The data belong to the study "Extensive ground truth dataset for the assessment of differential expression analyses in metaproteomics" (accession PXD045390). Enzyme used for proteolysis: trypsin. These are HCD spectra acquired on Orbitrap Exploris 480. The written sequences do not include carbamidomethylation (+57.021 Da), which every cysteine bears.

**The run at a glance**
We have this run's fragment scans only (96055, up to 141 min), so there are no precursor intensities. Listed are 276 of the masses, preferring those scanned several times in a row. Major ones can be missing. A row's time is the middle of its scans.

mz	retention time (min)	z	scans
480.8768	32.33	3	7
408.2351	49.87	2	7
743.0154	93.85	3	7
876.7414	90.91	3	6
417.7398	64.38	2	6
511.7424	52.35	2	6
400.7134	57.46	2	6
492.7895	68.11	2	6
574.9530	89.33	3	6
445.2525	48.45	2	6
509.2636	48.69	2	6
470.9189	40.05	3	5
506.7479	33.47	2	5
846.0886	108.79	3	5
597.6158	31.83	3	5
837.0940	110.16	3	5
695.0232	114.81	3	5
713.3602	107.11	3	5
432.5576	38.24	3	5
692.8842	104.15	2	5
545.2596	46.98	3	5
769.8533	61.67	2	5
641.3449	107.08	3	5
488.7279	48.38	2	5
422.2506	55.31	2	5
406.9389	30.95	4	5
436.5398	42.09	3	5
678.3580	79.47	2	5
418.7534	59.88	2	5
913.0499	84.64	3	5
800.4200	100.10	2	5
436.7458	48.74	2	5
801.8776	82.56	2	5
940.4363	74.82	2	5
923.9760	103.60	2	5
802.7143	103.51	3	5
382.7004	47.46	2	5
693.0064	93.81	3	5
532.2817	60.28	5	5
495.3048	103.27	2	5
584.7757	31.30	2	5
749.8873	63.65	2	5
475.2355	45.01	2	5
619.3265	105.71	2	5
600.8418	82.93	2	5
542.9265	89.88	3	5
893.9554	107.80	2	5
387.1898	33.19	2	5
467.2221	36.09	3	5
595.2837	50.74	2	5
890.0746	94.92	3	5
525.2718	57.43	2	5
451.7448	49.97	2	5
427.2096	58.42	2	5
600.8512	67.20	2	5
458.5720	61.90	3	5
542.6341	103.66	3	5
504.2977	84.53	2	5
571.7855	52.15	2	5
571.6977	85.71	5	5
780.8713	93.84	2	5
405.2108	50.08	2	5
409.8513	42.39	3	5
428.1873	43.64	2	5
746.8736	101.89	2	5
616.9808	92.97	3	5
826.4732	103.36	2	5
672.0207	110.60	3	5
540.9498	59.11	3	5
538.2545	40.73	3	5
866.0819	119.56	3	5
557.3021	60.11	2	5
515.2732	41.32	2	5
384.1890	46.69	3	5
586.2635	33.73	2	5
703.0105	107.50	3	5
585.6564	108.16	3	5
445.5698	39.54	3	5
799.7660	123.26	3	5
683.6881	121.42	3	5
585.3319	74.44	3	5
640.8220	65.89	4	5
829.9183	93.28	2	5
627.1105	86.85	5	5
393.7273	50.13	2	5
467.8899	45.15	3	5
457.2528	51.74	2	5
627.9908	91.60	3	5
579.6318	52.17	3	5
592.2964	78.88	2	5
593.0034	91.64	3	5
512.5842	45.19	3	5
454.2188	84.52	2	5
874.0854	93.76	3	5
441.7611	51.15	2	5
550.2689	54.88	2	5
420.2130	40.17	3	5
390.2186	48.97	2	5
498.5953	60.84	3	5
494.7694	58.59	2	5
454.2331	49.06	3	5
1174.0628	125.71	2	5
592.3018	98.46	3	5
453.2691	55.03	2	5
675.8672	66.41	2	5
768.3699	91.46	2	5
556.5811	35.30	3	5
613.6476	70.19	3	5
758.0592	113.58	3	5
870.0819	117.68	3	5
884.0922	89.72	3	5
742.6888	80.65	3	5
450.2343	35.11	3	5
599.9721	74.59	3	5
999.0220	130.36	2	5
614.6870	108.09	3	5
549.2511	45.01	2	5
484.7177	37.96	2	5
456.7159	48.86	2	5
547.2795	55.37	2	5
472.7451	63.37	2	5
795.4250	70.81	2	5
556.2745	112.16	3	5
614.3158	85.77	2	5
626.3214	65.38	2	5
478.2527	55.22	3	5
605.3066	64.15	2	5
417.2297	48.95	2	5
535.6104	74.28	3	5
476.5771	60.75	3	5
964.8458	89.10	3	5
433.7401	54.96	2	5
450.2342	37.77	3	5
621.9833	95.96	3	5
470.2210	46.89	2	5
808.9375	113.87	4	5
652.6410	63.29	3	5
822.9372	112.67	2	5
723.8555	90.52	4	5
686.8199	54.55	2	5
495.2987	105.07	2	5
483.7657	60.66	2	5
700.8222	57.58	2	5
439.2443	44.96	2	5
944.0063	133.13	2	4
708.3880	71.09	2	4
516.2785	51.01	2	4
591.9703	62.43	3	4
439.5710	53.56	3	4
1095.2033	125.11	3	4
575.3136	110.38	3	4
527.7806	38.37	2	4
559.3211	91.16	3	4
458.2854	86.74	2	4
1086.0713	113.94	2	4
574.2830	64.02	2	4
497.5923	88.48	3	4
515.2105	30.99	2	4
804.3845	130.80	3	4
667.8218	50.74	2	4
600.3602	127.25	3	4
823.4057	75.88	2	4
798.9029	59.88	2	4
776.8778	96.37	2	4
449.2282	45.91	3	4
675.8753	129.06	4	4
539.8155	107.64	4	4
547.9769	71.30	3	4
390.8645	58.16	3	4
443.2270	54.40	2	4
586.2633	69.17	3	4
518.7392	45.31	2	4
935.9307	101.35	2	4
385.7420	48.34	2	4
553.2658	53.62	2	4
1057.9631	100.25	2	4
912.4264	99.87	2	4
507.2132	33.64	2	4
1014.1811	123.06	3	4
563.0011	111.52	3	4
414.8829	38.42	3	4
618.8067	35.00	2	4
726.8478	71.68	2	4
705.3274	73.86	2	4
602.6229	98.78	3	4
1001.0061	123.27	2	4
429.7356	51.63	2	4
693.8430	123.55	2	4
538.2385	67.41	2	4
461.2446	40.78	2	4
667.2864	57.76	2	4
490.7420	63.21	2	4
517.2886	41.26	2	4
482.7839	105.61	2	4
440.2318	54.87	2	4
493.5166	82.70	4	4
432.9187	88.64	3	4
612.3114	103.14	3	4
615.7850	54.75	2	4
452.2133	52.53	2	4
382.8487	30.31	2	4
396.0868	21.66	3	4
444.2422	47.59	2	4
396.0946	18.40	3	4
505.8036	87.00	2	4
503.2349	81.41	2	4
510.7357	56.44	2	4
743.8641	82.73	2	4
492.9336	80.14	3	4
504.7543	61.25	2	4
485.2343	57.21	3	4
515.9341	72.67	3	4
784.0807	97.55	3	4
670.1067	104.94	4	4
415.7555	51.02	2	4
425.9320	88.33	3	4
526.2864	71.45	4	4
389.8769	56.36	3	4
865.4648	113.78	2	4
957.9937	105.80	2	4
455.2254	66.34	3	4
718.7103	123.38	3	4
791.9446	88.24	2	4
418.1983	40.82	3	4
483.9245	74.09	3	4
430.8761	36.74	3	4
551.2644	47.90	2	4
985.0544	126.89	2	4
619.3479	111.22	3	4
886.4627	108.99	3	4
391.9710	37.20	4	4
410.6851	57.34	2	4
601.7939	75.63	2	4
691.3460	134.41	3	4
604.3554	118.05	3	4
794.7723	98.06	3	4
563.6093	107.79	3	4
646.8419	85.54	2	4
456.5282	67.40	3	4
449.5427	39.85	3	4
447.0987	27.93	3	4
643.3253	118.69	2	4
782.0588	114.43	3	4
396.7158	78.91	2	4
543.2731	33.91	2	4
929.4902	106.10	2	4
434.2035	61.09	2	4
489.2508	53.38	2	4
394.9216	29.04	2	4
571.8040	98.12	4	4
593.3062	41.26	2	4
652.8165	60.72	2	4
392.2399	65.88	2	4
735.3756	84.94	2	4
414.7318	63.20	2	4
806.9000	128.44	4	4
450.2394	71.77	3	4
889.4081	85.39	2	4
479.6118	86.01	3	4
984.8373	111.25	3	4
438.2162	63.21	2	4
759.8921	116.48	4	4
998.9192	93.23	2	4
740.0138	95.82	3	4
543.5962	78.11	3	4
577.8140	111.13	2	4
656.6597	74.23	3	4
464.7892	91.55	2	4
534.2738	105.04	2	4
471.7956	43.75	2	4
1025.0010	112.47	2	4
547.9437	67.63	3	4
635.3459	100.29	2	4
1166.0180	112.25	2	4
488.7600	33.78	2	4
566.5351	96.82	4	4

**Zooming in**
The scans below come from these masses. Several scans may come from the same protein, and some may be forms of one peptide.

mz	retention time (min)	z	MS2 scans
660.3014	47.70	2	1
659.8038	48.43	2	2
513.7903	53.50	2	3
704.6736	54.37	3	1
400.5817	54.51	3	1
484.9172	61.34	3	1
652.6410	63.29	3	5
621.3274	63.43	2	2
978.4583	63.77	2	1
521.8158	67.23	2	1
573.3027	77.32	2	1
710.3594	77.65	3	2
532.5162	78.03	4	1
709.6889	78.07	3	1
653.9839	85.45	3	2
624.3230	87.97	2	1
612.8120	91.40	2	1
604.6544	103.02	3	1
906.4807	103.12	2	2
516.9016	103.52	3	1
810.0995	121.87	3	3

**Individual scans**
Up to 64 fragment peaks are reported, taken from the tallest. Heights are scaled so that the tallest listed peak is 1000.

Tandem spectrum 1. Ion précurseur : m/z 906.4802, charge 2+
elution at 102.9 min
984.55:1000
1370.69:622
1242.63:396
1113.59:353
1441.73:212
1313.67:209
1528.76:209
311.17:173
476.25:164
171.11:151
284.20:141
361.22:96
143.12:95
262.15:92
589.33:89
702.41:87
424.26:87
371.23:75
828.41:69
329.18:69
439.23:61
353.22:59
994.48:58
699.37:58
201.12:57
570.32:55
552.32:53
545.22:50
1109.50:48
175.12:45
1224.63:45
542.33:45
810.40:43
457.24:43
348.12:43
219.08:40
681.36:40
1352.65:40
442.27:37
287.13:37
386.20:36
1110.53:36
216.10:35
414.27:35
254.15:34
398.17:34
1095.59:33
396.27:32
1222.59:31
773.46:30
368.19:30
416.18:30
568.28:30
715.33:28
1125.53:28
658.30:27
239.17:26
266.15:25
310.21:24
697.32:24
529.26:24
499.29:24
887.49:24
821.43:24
Ion assignments: [(143.12, "a2"), (171.11, "b2"), (175.12, "y1"), (201.12, "int(LS)"), (216.10, "int(SAG)"), (262.15, "y2"), (284.20, "b3"), (287.13, "int(SAGA)"), (329.18, "int(LSAG)"), (353.22, "b4-H2O"), (361.22, "y3"), (371.23, "b4"), (414.27, "a5"), (424.26, "b5-H2O"), (442.27, "b5"), (476.25, "y4"), (499.29, "b6"), (542.33, "a7"), (552.32, "b7-H2O"), (570.32, "b7"), (589.33, "y5"), (681.36, "b8-H2O"), (699.37, "b8"), (702.41, "y6"), (810.40, "b9-H2O"), (821.43, "y16(2+)"), (828.41, "b9"), (887.49, "y8"), (984.55, "y9"), (1113.59, "y10"), (1224.63, "y11-H2O"), (1242.63, "y11"), (1313.67, "y12"), (1370.69, "y13"), (1441.73, "y14"), (1528.76, "y15")]
Likeliest peptide: GILSAGAEEPNALIDVSR
Match probability: 0.99
Next best: -

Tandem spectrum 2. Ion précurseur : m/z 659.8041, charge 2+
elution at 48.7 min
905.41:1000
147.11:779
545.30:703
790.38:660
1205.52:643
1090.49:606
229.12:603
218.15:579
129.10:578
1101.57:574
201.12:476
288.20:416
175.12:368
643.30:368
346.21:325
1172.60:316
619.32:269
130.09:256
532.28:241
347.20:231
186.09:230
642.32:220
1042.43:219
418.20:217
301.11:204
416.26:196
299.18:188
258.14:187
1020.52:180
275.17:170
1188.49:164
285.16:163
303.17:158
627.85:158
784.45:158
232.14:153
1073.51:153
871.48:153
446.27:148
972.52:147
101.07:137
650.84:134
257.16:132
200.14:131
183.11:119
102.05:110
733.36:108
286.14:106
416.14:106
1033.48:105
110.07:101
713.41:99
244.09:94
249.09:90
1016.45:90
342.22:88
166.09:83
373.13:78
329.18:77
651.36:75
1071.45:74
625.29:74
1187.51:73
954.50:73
Ion assignments: [(101.07, "imm Q"), (129.10, "y1-H2O"), (130.09, "y1-NH3"), (147.11, "y1"), (186.09, "int(GQ)"), (201.12, "a2"), (229.12, "b2"), (244.09, "int(QD)"), (257.16, "y2-H2O"), (258.14, "a3"), (275.17, "y2"), (286.14, "b3"), (301.11, "int(DGQ)"), (329.18, "y3-NH3"), (346.21, "y3"), (416.14, "int(DGQD)"), (532.28, "y4"), (619.32, "y5"), (733.36, "y6"), (790.38, "y7"), (905.41, "y8"), (1016.45, "y9-NH3"), (1090.49, "y10"), (1187.51, "y11-H2O"), (1188.49, "y11-NH3"), (1205.52, "y11")]
Likeliest peptide: IDGQDGNSWAQK
Match probability: 0.99
Next best: -

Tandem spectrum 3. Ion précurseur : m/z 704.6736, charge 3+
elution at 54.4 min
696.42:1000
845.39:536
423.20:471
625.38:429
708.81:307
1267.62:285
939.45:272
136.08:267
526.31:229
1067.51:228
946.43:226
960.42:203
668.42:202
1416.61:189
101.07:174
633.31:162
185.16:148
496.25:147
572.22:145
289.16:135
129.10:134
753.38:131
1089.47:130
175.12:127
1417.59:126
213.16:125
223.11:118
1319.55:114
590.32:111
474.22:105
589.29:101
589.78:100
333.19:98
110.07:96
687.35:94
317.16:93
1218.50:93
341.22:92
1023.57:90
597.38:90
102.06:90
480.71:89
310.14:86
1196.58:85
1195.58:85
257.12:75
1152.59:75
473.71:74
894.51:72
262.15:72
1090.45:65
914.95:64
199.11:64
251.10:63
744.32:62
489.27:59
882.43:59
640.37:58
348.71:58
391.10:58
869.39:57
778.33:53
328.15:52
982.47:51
Ion assignments: [(102.06, "imm E"), (110.07, "imm H"), (136.08, "imm Y"), (175.12, "y1"), (199.11, "int(PT)"), (262.15, "y2"), (310.14, "int(PTE-H2O)"), (317.16, "y5(2+)"), (328.15, "int(PTE)"), (333.19, "y3"), (348.71, "b8(2+)"), (423.20, "y7(2+)"), (480.71, "y8(2+)"), (496.25, "y4"), (526.31, "b6"), (572.22, "int(PTEED)"), (597.38, "a7"), (625.38, "b7"), (633.31, "y5"), (668.42, "a8"), (696.42, "b8"), (708.81, "y12(2+)"), (744.32, "y13(2+)"), (845.39, "y7"), (894.51, "b10"), (960.42, "y8"), (1023.57, "b11"), (1089.47, "y9"), (1152.59, "b12"), (1218.50, "y10"), (1267.62, "b13"), (1319.55, "y11"), (1416.61, "y12")]
Likeliest peptide: RAAGLGVAPTEEDPDHYASR
Match probability: 0.99
Next best: -
Further peaks fit a co-eluting peptide: VLQQGEYTTVGGR (2+, m/z 704.37): b2 213.16, y3 289.16, b3 341.22, y5 489.27, y6 590.32, y7 753.38, y8 882.43, y9 939.45, y10 1067.51

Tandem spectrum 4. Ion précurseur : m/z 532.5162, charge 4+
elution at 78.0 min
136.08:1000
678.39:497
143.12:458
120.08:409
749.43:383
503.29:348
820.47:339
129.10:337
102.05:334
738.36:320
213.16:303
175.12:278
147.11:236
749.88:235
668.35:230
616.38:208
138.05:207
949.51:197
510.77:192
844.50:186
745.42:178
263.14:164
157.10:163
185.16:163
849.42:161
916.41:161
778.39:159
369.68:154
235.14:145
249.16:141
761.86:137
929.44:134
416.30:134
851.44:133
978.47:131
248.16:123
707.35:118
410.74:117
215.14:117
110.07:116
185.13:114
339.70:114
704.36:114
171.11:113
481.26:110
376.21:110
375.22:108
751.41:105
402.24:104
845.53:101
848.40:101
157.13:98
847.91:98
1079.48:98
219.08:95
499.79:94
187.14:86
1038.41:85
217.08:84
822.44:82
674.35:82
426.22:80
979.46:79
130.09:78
Ion assignments: [(102.05, "imm E"), (110.07, "imm H"), (120.08, "imm F"), (129.10, "a2"), (136.08, "imm Y"), (157.10, "b2"), (175.12, "y1"), (339.70, "y5(2+)"), (375.22, "y6(2+)"), (410.74, "y7(2+)"), (416.30, "y3"), (678.39, "y5"), (749.43, "y6"), (761.86, "y13(2+)"), (820.47, "y7"), (847.91, "y15(2+)"), (929.44, "y16(2+)"), (949.51, "y8")]
Likeliest peptide: VGIYTAHDSAYEAAFDLKR
Match probability: 0.99
Next best: -

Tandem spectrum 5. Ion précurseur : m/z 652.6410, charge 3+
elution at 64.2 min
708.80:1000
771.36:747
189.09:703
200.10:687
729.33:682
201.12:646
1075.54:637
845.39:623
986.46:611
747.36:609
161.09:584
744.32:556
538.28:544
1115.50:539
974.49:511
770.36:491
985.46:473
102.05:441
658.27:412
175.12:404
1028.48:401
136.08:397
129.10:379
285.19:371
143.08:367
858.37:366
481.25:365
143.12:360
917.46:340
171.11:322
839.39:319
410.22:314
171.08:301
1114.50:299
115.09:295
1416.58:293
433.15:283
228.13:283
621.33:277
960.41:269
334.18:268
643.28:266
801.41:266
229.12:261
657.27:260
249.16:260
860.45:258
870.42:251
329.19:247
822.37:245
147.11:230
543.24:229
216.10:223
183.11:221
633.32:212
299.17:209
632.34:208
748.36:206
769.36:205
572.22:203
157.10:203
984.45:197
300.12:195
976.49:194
Against scan 3, this peptide measures about 156.10 Da lighter. Shared peaks include scan 3's y1, y7, y8, y12(2+) and y13(2+).
Ion assignments: [(102.05, "imm E"), (115.09, "a2"), (136.08, "imm Y"), (143.08, "b2"), (175.12, "y1"), (200.10, "b3"), (228.13, "int(GLG)"), (299.17, "int(AGLG)"), (572.22, "int(PTEED)"), (708.80, "y12(2+)"), (744.32, "y13(2+)"), (822.37, "y15(2+)"), (845.39, "y7"), (960.41, "y8")]
Likeliest peptide: AAGLGVAPTEEDPDHYASR
Match probability: 0.99
Next best: -
Further peaks fit a co-eluting peptide: EVTGGLDDTQLR (2+, m/z 652.33): b2 229.12, y6 747.36, y7 860.45, y8 917.46, y9 974.49, y10 1075.54

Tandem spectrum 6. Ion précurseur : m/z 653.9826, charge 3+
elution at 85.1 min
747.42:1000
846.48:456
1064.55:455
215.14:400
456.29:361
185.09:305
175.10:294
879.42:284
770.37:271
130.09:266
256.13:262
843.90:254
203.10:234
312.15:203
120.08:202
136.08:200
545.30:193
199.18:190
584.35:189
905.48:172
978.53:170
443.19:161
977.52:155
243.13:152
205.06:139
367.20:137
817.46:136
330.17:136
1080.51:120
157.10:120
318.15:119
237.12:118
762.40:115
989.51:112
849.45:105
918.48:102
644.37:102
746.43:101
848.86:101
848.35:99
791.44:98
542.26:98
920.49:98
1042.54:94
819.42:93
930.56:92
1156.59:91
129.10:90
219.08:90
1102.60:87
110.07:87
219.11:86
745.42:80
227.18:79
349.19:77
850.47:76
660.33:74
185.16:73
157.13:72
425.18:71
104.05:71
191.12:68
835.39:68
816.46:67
Ion assignments: [(110.07, "imm H"), (120.08, "imm F"), (136.08, "imm Y"), (175.10, "a2"), (185.09, "b2-H2O"), (203.10, "b2"), (256.13, "b3-H2O"), (545.30, "y5"), (644.37, "y6"), (660.33, "y11(2+)"), (770.37, "y13(2+)"), (791.44, "y7"), (835.39, "y14-NH3(2+)"), (843.90, "y14(2+)"), (879.42, "y15(2+)"), (905.48, "y8"), (1042.54, "y9"), (1156.59, "y10")]
Likeliest peptide: TTAFGYYNHNFVGLAER
Match probability: 0.99
Next best: -
Further peaks fit a co-eluting peptide: ELSMVYQPIAR (2+, m/z 653.85): b2 243.13, b3 330.17, y4 456.29, y5 584.35, y6 747.42, y7 846.48, y8 977.52, y9 1064.55

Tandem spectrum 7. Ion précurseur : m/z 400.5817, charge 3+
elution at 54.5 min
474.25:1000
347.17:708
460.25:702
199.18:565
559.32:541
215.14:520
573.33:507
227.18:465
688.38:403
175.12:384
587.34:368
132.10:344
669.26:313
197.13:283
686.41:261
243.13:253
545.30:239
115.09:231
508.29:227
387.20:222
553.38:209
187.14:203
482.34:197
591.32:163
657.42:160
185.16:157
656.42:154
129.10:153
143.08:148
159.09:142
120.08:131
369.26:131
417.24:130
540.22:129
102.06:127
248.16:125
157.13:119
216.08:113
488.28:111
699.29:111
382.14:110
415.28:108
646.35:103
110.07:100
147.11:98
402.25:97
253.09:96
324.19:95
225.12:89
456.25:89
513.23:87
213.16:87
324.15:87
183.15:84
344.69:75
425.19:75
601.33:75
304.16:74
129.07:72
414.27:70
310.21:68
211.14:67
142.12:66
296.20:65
Ion assignments: [(102.06, "imm E"), (120.08, "b2-NH3(2+)"), (175.12, "y1"), (304.16, "y2"), (369.26, "b3"), (417.24, "y3"), (482.34, "b4"), (488.28, "y4"), (545.30, "y5"), (553.38, "b5"), (646.35, "y6")]
Likeliest peptide: RVILATGAIER with an M+1 precursor
Match probability: 0.90
Next best: -

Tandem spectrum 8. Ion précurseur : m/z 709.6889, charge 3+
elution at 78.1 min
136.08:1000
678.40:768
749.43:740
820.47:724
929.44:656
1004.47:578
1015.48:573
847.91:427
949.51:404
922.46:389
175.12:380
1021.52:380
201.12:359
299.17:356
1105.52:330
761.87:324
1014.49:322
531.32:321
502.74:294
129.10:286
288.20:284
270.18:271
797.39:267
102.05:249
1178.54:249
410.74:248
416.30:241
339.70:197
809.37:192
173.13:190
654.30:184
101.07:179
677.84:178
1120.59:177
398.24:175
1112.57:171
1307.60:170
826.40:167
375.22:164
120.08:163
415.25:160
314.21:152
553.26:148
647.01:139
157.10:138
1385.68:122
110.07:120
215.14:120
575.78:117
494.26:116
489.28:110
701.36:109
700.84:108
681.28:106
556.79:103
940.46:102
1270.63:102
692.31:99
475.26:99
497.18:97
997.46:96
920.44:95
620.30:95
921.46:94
Same neutral mass as scan 4, at another charge and at about the same time. Shared peaks include that scan's y6, y6(2+), y7, y7(2+), y8, y13(2+), y15(2+) and y16(2+).
Ion assignments: [(102.05, "imm E"), (110.07, "imm H"), (120.08, "imm F"), (129.10, "a2"), (136.08, "imm Y"), (157.10, "b2"), (175.12, "y1"), (270.18, "b3"), (339.70, "y5(2+)"), (375.22, "y6(2+)"), (410.74, "y7(2+)"), (416.30, "y3"), (475.26, "y8(2+)"), (531.32, "y4"), (556.79, "y9(2+)"), (654.30, "b12(2+)"), (678.40, "y5"), (749.43, "y6"), (761.87, "y13(2+)"), (797.39, "y14(2+)"), (820.47, "y7"), (847.91, "y15(2+)"), (920.44, "y16-H2O(2+)"), (929.44, "y16(2+)"), (949.51, "y8"), (1014.49, "y18(2+)"), (1015.48, "b10"), (1112.57, "y9"), (1178.54, "b11"), (1307.60, "b12"), (1385.68, "y12")]
Likeliest peptide: VGIYTAHDSAYEAAFDLKR
Match probability: 0.99
Next best: -
Further peaks fit a co-eluting peptide: SLITPEM(ox)QAAVDK (2+, m/z 709.86): b2 201.12, b3 314.21, b4 415.25, y9 1004.47, y10 1105.52

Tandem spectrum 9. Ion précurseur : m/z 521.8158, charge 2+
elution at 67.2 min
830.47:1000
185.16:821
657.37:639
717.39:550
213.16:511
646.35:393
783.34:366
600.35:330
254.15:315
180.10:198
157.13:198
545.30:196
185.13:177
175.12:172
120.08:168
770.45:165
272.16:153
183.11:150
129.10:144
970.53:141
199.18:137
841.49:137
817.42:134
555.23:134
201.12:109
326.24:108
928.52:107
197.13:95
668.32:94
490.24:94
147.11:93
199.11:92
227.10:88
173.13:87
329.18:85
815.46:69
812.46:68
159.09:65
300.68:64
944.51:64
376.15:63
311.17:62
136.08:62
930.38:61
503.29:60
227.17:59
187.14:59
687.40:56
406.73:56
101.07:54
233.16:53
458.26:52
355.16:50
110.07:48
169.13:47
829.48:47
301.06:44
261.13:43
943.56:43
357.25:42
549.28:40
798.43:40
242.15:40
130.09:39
Ion assignments: [(175.12, "y1"), (185.16, "a2"), (213.16, "b2"), (242.15, "int(GAI)"), (326.24, "b3"), (406.73, "y8-H2O(2+)"), (545.30, "y5"), (646.35, "y6"), (717.39, "y7"), (812.46, "y8-H2O"), (830.47, "y8"), (943.56, "y9")]
Likeliest peptide: VILATGAIER
Match probability: 0.99
Next best: -
Further peaks fit a co-eluting peptide: ISALGPGGLTR (2+, m/z 521.31): b2 201.12, b3 272.16, y5 503.29, y6 600.35, y7 657.37, y8 770.45, y9 841.49, y10 928.52

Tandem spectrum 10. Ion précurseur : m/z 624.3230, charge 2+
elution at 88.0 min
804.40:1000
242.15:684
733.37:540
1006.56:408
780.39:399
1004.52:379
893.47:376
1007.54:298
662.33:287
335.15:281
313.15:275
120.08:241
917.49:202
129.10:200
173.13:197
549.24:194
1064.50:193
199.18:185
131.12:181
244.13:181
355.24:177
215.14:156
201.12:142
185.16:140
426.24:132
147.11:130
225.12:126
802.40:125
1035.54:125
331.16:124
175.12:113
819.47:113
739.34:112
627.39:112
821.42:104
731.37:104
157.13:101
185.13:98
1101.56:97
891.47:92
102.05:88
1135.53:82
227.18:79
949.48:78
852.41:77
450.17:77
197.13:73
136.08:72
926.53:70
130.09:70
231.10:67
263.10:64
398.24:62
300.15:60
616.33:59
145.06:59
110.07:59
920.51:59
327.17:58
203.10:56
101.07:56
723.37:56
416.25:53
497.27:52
Ion assignments: [(145.06, "b2"), (175.12, "y1"), (244.13, "b3"), (313.15, "b4-H2O"), (331.16, "b4"), (335.15, "y2"), (426.24, "b5-H2O"), (450.17, "y3"), (497.27, "b6-H2O"), (549.24, "y4"), (662.33, "y5"), (733.37, "y6"), (804.40, "y7"), (917.49, "y8"), (1004.52, "y9")]
Likeliest peptide: SGVSIAAIVDCR
Match probability: 0.99
Next best: -
Further peaks fit a co-eluting peptide: LQILGGTEFAAK (2+, m/z 624.35): y1 147.11, b2 242.15, b3 355.24, y7 723.37, y8 780.39, y9 893.47, y10 1006.56

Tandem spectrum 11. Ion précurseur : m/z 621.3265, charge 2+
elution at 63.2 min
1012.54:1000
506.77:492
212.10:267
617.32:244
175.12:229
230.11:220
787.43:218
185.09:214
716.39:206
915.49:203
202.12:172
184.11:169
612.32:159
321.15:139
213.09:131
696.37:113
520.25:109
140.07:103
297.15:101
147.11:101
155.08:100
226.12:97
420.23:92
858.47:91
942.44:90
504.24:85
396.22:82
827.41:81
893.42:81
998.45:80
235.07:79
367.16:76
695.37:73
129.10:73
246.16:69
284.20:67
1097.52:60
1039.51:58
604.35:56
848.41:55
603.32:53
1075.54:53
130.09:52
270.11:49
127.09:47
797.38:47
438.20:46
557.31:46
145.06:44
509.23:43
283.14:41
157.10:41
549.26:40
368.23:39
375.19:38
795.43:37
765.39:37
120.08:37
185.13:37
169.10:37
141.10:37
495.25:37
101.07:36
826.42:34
Ion assignments: [(101.07, "a1"), (127.09, "int(PG-CO)"), (155.08, "int(PG)"), (175.12, "y1"), (202.12, "a2"), (212.10, "b2-H2O"), (213.09, "b2-NH3"), (226.12, "int(PGA)"), (230.11, "b2"), (246.16, "y2"), (284.20, "int(AVL)"), (297.15, "int(PGAA)"), (367.16, "b4-NH3"), (396.22, "int(PGAAV)"), (438.20, "b5-NH3"), (504.24, "y4"), (506.77, "y10(2+)"), (509.23, "b6-NH3"), (612.32, "precursor-H2O(2+)"), (617.32, "y5"), (716.39, "y6"), (787.43, "y7"), (858.47, "y8"), (915.49, "y9"), (1012.54, "y10")]
Likeliest peptide: QTPGAAVLEEAR
Match probability: 0.99
Next best: -

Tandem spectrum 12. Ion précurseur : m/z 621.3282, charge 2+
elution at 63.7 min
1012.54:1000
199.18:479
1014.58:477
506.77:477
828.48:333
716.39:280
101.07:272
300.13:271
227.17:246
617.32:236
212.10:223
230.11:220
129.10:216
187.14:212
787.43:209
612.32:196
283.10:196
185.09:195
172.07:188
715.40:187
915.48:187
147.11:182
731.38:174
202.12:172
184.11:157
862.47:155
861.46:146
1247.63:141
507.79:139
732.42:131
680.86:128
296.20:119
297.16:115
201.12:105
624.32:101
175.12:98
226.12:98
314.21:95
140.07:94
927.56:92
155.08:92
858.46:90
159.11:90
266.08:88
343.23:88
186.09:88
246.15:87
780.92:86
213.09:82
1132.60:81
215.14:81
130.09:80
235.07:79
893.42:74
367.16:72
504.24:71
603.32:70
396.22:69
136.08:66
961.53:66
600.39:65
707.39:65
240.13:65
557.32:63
Same precursor as scan 11 and at about the same time. Shared peaks include scan 11's y4, y5, y6, y7, y8, y9, y10 and y10(2+).
Ion assignments: [(101.07, "a1"), (175.12, "y1"), (202.12, "a2"), (212.10, "b2-H2O"), (213.09, "b2-NH3"), (226.12, "int(PGA)"), (230.11, "b2"), (246.15, "y2"), (297.16, "int(PGAA)"), (367.16, "b4-NH3"), (396.22, "int(PGAAV)"), (504.24, "y4"), (506.77, "y10(2+)"), (612.32, "precursor-H2O(2+)"), (617.32, "y5"), (716.39, "y6"), (787.43, "y7"), (858.46, "y8"), (915.48, "y9"), (1012.54, "y10")]
Likeliest peptide: QTPGAAVLEEAR
Match probability: 0.99
Next best: -
Further peaks fit a co-eluting peptide: LLSVIDEKPVK (2+, m/z 620.88): y1 147.11, b2 227.17, b3 314.21, y3 343.23, y6 715.40, y7 828.48, y9 1014.58

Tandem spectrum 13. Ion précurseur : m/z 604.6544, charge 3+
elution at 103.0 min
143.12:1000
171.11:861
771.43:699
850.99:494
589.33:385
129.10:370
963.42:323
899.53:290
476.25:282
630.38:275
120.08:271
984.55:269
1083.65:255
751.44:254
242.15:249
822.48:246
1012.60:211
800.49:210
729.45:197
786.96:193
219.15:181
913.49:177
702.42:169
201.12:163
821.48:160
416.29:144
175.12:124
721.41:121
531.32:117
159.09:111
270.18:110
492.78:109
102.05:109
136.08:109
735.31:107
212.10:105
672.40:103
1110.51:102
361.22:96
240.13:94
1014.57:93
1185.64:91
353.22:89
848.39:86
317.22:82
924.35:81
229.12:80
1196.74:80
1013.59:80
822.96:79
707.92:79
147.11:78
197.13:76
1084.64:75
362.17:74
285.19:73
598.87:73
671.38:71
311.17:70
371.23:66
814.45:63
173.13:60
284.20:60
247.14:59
Same neutral mass as scan 1, at another charge and at about the same time. The peaks in common include that scan's b3, b4, y1, y3, y4, y5, y6 and y9.
Ion assignments: [(102.05, "imm E"), (143.12, "a2"), (171.11, "b2"), (175.12, "y1"), (284.20, "b3"), (353.22, "b4-H2O"), (361.22, "y3"), (371.23, "b4"), (476.25, "y4"), (492.78, "y9(2+)"), (589.33, "y5"), (702.42, "y6"), (984.55, "y9")]
Likeliest peptide: GILSAGAEEPNALIDVSR
Match probability: 0.99
Next best: -
Further peaks fit a co-eluting peptide: GIVTGIEKDVAVVDVGLK (3+, m/z 604.69): y1 147.11, b3 270.18, y3 317.22, y4 416.29, y5 531.32, y6 630.38, y7 729.45, y8 800.49, b9 913.49

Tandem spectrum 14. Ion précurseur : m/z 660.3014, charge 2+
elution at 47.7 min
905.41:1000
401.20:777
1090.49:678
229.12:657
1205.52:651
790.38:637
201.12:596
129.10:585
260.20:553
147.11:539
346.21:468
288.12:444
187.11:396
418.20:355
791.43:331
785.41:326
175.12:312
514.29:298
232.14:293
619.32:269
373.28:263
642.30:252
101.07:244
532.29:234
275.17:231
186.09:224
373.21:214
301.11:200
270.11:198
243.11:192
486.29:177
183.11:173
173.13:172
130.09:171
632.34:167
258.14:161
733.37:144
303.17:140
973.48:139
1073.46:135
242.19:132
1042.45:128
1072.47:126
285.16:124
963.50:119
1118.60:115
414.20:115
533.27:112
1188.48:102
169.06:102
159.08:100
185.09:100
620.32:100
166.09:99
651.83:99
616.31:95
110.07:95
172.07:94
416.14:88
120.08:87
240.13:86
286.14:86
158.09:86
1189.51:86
Ion assignments: [(101.07, "imm Q"), (129.10, "y1-H2O"), (130.09, "y1-NH3"), (147.11, "y1"), (158.09, "int(GQ-CO)"), (172.07, "int(GN)"), (186.09, "int(GQ)"), (201.12, "a2"), (229.12, "b2"), (258.14, "a3"), (275.17, "y2"), (286.14, "b3"), (301.11, "int(DGQ)"), (346.21, "y3"), (414.20, "b4"), (416.14, "int(DGQD)"), (532.29, "y4"), (619.32, "y5"), (733.37, "y6"), (790.38, "y7"), (905.41, "y8"), (1072.47, "y10-H2O"), (1073.46, "y10-NH3"), (1090.49, "y10"), (1188.48, "y11-NH3"), (1205.52, "y11")]
Likeliest peptide: IDGQDGNSWAQK with an M+1 precursor
Match probability: 0.90
Next best: -

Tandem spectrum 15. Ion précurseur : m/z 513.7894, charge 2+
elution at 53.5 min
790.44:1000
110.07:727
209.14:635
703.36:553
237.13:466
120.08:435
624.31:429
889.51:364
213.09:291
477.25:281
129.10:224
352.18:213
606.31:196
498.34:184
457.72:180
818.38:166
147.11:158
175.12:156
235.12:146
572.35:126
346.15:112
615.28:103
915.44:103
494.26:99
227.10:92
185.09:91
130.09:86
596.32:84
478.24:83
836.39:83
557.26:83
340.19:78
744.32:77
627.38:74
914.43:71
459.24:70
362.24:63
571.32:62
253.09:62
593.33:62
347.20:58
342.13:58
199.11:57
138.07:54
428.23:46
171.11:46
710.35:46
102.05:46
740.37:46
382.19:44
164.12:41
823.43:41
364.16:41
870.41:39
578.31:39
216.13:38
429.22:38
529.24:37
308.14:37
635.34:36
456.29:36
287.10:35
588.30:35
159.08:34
Ion assignments: [(102.05, "imm E"), (110.07, "imm H"), (175.12, "y1"), (209.14, "a2"), (237.13, "b2"), (340.19, "int(EPL)"), (382.19, "b3-H2O"), (498.34, "y4"), (529.24, "b4"), (627.38, "y5"), (790.44, "y6"), (889.51, "y7")]
Likeliest peptide: HVYEPLIR
Match probability: 0.50
Next best: HVYEPIIR [0.50]
Further peaks fit a co-eluting peptide: HPELFPDPEDSKK (3+, m/z 513.59): y1 147.11, b2 235.12, y3 362.24, b3 364.16, b4 477.25, y5 606.31, b5 624.31, y6 703.36, y7 818.38, b7 836.39, y8 915.44

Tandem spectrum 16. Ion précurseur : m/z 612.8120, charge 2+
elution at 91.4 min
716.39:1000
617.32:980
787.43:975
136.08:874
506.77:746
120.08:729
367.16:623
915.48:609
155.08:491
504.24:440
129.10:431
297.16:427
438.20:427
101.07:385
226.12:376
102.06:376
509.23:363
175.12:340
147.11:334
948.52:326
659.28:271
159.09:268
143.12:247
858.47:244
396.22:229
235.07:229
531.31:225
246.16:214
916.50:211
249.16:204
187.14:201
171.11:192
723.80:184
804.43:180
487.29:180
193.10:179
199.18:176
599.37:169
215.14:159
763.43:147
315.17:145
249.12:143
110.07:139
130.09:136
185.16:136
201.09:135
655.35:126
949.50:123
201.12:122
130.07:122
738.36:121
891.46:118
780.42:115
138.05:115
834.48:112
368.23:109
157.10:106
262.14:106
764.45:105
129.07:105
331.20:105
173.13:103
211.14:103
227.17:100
Against scan 11, the neutral mass is about 17.03 Da lighter. Recurring here: scan 11's y2, y4, y5, y6, y7, y8, y9 and y10(2+).
Ion assignments: [(101.07, "imm Q"), (102.06, "imm E"), (175.12, "y1"), (226.12, "int(PGA)"), (246.16, "y2"), (297.16, "int(PGAA)"), (367.16, "b4"), (396.22, "int(PGAAV)"), (438.20, "b5"), (504.24, "y4"), (506.77, "y10(2+)"), (509.23, "b6"), (617.32, "y5"), (716.39, "y6"), (787.43, "y7"), (858.47, "y8"), (915.48, "y9")]
Likeliest peptide: (pyro)-QTPGAAVLEEAR
Match probability: 0.99
Next best: -

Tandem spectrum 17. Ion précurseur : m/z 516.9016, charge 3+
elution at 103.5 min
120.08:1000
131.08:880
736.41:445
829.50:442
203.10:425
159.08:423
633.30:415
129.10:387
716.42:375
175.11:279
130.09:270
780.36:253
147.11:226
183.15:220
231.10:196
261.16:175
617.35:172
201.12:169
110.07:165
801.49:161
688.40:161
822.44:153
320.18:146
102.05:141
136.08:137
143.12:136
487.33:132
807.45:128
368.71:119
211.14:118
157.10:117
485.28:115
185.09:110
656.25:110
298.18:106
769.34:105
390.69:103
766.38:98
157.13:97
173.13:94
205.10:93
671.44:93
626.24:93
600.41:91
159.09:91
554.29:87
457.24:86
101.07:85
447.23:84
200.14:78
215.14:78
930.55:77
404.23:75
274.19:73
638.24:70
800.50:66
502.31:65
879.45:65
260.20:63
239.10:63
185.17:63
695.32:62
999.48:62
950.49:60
Ion assignments: none made
Likeliest peptide: unknown

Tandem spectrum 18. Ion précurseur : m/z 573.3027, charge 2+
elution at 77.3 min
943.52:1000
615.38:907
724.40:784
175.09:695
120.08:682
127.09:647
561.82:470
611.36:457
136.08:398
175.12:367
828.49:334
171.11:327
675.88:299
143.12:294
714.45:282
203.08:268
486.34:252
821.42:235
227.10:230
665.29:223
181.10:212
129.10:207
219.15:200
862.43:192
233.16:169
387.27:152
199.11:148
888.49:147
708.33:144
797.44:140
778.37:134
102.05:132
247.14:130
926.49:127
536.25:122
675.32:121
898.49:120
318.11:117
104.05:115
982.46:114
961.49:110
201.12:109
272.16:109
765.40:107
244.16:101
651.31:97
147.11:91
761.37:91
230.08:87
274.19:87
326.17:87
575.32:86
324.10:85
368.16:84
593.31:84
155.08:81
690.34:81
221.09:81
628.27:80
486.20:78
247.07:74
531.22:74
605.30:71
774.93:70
Ion assignments: [(102.05, "imm E"), (104.05, "imm M"), (175.09, "a2"), (175.12, "y1"), (203.08, "b2"), (274.19, "y2"), (318.11, "b3"), (387.27, "y3"), (486.34, "y4"), (531.22, "b5"), (615.38, "y5"), (714.45, "y6"), (828.49, "y7"), (926.49, "y8-NH3"), (943.52, "y8")]
Likeliest peptide: AMDNVEVLVR
Match probability: 0.99
Next best: -

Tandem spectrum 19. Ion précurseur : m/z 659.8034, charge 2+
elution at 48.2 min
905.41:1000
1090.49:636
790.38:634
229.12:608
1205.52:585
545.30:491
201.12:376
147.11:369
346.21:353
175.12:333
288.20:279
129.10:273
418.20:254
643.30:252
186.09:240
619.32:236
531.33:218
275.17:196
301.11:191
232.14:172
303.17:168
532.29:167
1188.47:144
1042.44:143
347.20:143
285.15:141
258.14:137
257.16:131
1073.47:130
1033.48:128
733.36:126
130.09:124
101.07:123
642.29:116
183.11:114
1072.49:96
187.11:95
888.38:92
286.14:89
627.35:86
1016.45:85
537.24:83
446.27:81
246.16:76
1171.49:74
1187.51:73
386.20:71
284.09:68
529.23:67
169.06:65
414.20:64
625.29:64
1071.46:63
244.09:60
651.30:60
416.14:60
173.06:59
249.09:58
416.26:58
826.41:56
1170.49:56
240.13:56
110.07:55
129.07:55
The same precursor as scan 2 and at about the same time. The peaks in common include scan 2's y3, y4, y5, y6, y7, y8, y10 and y11.
Ion assignments: [(101.07, "imm Q"), (129.10, "y1-H2O"), (130.09, "y1-NH3"), (147.11, "y1"), (173.06, "int(DG)"), (186.09, "int(GQ)"), (201.12, "a2"), (229.12, "b2"), (244.09, "int(QD)"), (257.16, "y2-H2O"), (258.14, "a3"), (275.17, "y2"), (286.14, "b3"), (301.11, "int(DGQ)"), (346.21, "y3"), (386.20, "a4"), (414.20, "b4"), (416.14, "int(DGQD)"), (529.23, "b5"), (532.29, "y4"), (537.24, "y10-NH3(2+)"), (619.32, "y5"), (733.36, "y6"), (790.38, "y7"), (888.38, "y8-NH3"), (905.41, "y8"), (1016.45, "y9-NH3"), (1033.48, "y9"), (1073.47, "y10-NH3"), (1090.49, "y10"), (1187.51, "y11-H2O"), (1205.52, "y11")]
Likeliest peptide: IDGQDGNSWAQK
Match probability: 0.99
Next best: -

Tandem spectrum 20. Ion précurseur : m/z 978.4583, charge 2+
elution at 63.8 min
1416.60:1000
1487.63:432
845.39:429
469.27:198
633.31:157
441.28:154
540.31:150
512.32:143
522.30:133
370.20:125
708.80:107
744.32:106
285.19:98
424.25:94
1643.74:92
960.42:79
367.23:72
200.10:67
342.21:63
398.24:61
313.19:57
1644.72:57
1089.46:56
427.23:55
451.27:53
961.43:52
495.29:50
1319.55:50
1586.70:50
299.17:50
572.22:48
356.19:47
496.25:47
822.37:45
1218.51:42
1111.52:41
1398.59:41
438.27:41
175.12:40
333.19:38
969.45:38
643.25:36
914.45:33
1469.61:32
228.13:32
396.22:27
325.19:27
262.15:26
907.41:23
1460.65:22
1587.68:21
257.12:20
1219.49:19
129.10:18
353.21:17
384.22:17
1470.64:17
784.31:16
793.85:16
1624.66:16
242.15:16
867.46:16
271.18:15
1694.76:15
Same neutral mass as scan 5, at another charge and at about the same time. Recurring here: scan 5's b3, y1, y7, y8, y12(2+), y13(2+) and y15(2+).
Ion assignments: [(175.12, "y1"), (200.10, "b3"), (228.13, "int(GLG)"), (242.15, "int(AGL)"), (262.15, "y2"), (285.19, "a4"), (299.17, "int(AGLG)"), (313.19, "b4"), (325.19, "int(GVAP)"), (333.19, "y3"), (441.28, "a6"), (451.27, "b6-H2O"), (469.27, "b6"), (496.25, "y4"), (512.32, "a7"), (522.30, "b7-H2O"), (540.31, "b7"), (572.22, "int(PTEED)"), (633.31, "y5"), (708.80, "y12(2+)"), (744.32, "y13(2+)"), (793.85, "y14(2+)"), (822.37, "y15(2+)"), (845.39, "y7"), (867.46, "b10"), (907.41, "y17(2+)"), (960.42, "y8"), (969.45, "precursor-H2O(2+)"), (1089.46, "y9"), (1111.52, "b12"), (1218.51, "y10"), (1319.55, "y11"), (1398.59, "y12-H2O"), (1416.60, "y12"), (1460.65, "b15"), (1487.63, "y13"), (1586.70, "y14"), (1643.74, "y15"), (1694.76, "b17")]
Likeliest peptide: AAGLGVAPTEEDPDHYASR
Match probability: 0.99
Next best: -

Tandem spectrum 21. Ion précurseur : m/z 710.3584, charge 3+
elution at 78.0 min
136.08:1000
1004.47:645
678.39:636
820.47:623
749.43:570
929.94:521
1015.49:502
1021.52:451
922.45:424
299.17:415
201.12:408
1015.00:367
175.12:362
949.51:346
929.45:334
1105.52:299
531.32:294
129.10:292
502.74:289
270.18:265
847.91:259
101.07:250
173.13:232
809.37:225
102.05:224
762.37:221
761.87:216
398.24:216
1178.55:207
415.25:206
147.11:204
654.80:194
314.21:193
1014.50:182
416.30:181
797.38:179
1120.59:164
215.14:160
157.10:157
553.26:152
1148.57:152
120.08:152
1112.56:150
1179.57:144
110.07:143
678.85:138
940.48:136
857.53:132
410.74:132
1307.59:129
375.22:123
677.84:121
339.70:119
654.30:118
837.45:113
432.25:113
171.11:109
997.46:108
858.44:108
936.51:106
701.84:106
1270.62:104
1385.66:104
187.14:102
Ion assignments: [(102.05, "imm E"), (110.07, "imm H"), (120.08, "imm F"), (129.10, "a2"), (136.08, "imm Y"), (157.10, "b2"), (171.11, "int(GI)"), (175.12, "y1"), (270.18, "b3"), (339.70, "y5(2+)"), (375.22, "y6(2+)"), (410.74, "y7(2+)"), (416.30, "y3"), (531.32, "y4"), (654.30, "b12(2+)"), (654.80, "b12(2+)+i"), (678.39, "y5"), (749.43, "y6"), (761.87, "y13(2+)"), (762.37, "y13(2+)+i"), (797.38, "y14(2+)"), (820.47, "y7"), (847.91, "y15(2+)"), (929.45, "y16(2+)"), (929.94, "y16(2+)+i"), (949.51, "y8"), (997.46, "b10-H2O"), (1014.50, "y18(2+)"), (1015.00, "y18(2+)+i"), (1015.49, "b10"), (1112.56, "y9"), (1178.55, "b11"), (1270.62, "y11"), (1307.59, "b12"), (1385.66, "y12")]
Likeliest peptide: VGIYTAHDSAYEAAFDLKR with an M+2 precursor
Match probability: 0.99
Next best: -

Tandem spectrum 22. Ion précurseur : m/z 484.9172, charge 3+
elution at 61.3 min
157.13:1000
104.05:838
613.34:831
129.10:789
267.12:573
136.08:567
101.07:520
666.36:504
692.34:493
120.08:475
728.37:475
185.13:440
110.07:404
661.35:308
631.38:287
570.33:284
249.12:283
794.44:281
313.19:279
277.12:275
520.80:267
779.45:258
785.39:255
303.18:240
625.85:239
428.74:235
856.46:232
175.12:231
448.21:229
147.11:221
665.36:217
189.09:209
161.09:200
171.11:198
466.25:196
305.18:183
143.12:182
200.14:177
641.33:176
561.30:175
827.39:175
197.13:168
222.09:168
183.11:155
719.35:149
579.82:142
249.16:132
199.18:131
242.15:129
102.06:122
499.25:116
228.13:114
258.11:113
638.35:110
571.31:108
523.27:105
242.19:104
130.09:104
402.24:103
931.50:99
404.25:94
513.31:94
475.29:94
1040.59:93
Ion assignments: [(104.05, "imm M"), (110.07, "imm H"), (129.10, "y1-H2O"), (130.09, "y1-NH3"), (136.08, "imm Y"), (147.11, "y1"), (228.13, "int(GVA)"), (267.12, "a2"), (305.18, "y3"), (404.25, "y4"), (466.25, "y9(2+)"), (475.29, "y5"), (523.27, "y10(2+)"), (571.31, "y11-NH3(2+)"), (579.82, "y11(2+)"), (631.38, "y7"), (661.35, "y12(2+)"), (794.44, "y8"), (931.50, "y9")]
Likeliest peptide: MYLNHYGVAVGTK
Match probability: 0.99
Next best: -
Further peaks fit a co-eluting peptide: ALQVALKDPNVGAR (3+, m/z 484.62): y1 175.12, b2 185.13, y3 303.18, b3 313.19, y4 402.24, y6 613.34, y7 728.37, y8 856.46, y10 1040.59

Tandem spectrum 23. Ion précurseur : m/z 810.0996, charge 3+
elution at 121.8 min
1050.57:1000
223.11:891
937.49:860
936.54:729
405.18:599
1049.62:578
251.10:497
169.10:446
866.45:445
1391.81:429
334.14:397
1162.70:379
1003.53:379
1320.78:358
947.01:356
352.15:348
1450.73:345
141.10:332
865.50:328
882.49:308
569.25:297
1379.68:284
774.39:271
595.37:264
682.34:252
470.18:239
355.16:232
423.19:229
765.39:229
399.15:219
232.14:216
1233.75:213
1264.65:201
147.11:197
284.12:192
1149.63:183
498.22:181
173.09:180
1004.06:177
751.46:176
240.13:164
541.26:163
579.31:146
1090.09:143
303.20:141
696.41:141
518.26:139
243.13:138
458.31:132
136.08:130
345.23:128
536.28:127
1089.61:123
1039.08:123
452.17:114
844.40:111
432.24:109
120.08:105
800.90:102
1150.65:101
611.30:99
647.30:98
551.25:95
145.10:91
Ion assignments: [(136.08, "imm Y"), (145.10, "int(TA-CO)"), (173.09, "int(TA)"), (223.11, "a2"), (232.14, "y2"), (243.13, "int(LE)"), (251.10, "b2"), (334.14, "b3-H2O"), (345.23, "y3"), (352.15, "b3"), (405.18, "b4-H2O"), (423.19, "b4"), (458.31, "y4"), (518.26, "b5-H2O"), (536.28, "b5"), (595.37, "y5"), (647.30, "b6-H2O"), (696.41, "y14(2+)"), (751.46, "y7"), (865.50, "y8"), (882.49, "y18(2+)"), (936.54, "y9"), (947.01, "y19(2+)"), (1039.08, "y21(2+)"), (1049.62, "y10"), (1089.61, "y22(2+)"), (1162.70, "y11"), (1233.75, "y12"), (1320.78, "y13"), (1379.68, "b14"), (1391.81, "y14")]
Likeliest peptide: SYTALEGDTVASALIANGVHLLGR
Match probability: 0.99
Next best: -

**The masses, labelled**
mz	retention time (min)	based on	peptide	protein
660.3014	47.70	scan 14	IDGQDGNSWAQK with an M+1 precursor	soxA1
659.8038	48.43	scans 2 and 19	IDGQDGNSWAQK	soxA1
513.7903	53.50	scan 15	HVYEPLIR (I or L uncertain)	soxA1
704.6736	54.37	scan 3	RAAGLGVAPTEEDPDHYASR	soxA1
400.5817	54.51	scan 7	RVILATGAIER with an M+1 precursor	soxA1
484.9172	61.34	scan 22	MYLNHYGVAVGTK	soxA1
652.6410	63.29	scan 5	AAGLGVAPTEEDPDHYASR	soxA1
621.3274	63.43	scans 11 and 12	QTPGAAVLEEAR	soxA1
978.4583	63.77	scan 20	AAGLGVAPTEEDPDHYASR	soxA1
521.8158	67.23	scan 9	VILATGAIER	soxA1
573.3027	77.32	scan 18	AMDNVEVLVR	soxA1
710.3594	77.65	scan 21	VGIYTAHDSAYEAAFDLKR with an M+2 precursor	soxA1
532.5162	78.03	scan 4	VGIYTAHDSAYEAAFDLKR	soxA1
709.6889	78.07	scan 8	VGIYTAHDSAYEAAFDLKR	soxA1
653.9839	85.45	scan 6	TTAFGYYNHNFVGLAER	soxA1
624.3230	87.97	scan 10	SGVSIAAIVDCR	soxA1
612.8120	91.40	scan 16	(pyro)-QTPGAAVLEEAR	soxA1
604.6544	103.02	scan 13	GILSAGAEEPNALIDVSR	soxA1
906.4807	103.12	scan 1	GILSAGAEEPNALIDVSR	soxA1
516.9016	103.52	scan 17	not assigned	-
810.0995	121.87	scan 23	SYTALEGDTVASALIANGVHLLGR	soxA1

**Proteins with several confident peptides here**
- Scans 1, 2, 3, 4, 5, 6, 7, 8, 9, 10, 11, 12, 13, 14, 15, 16, 18, 19, 20, 21, 22 and 23: 14 peptides of Sarcosine oxidase alpha subunit (soxA1, Q1MBS1, Rhizobium johnstonii). These scans cover residues 27-50, 59-76, 140-167, 217-228, 235-261, 285-295 and 315-370 of its 997 residues.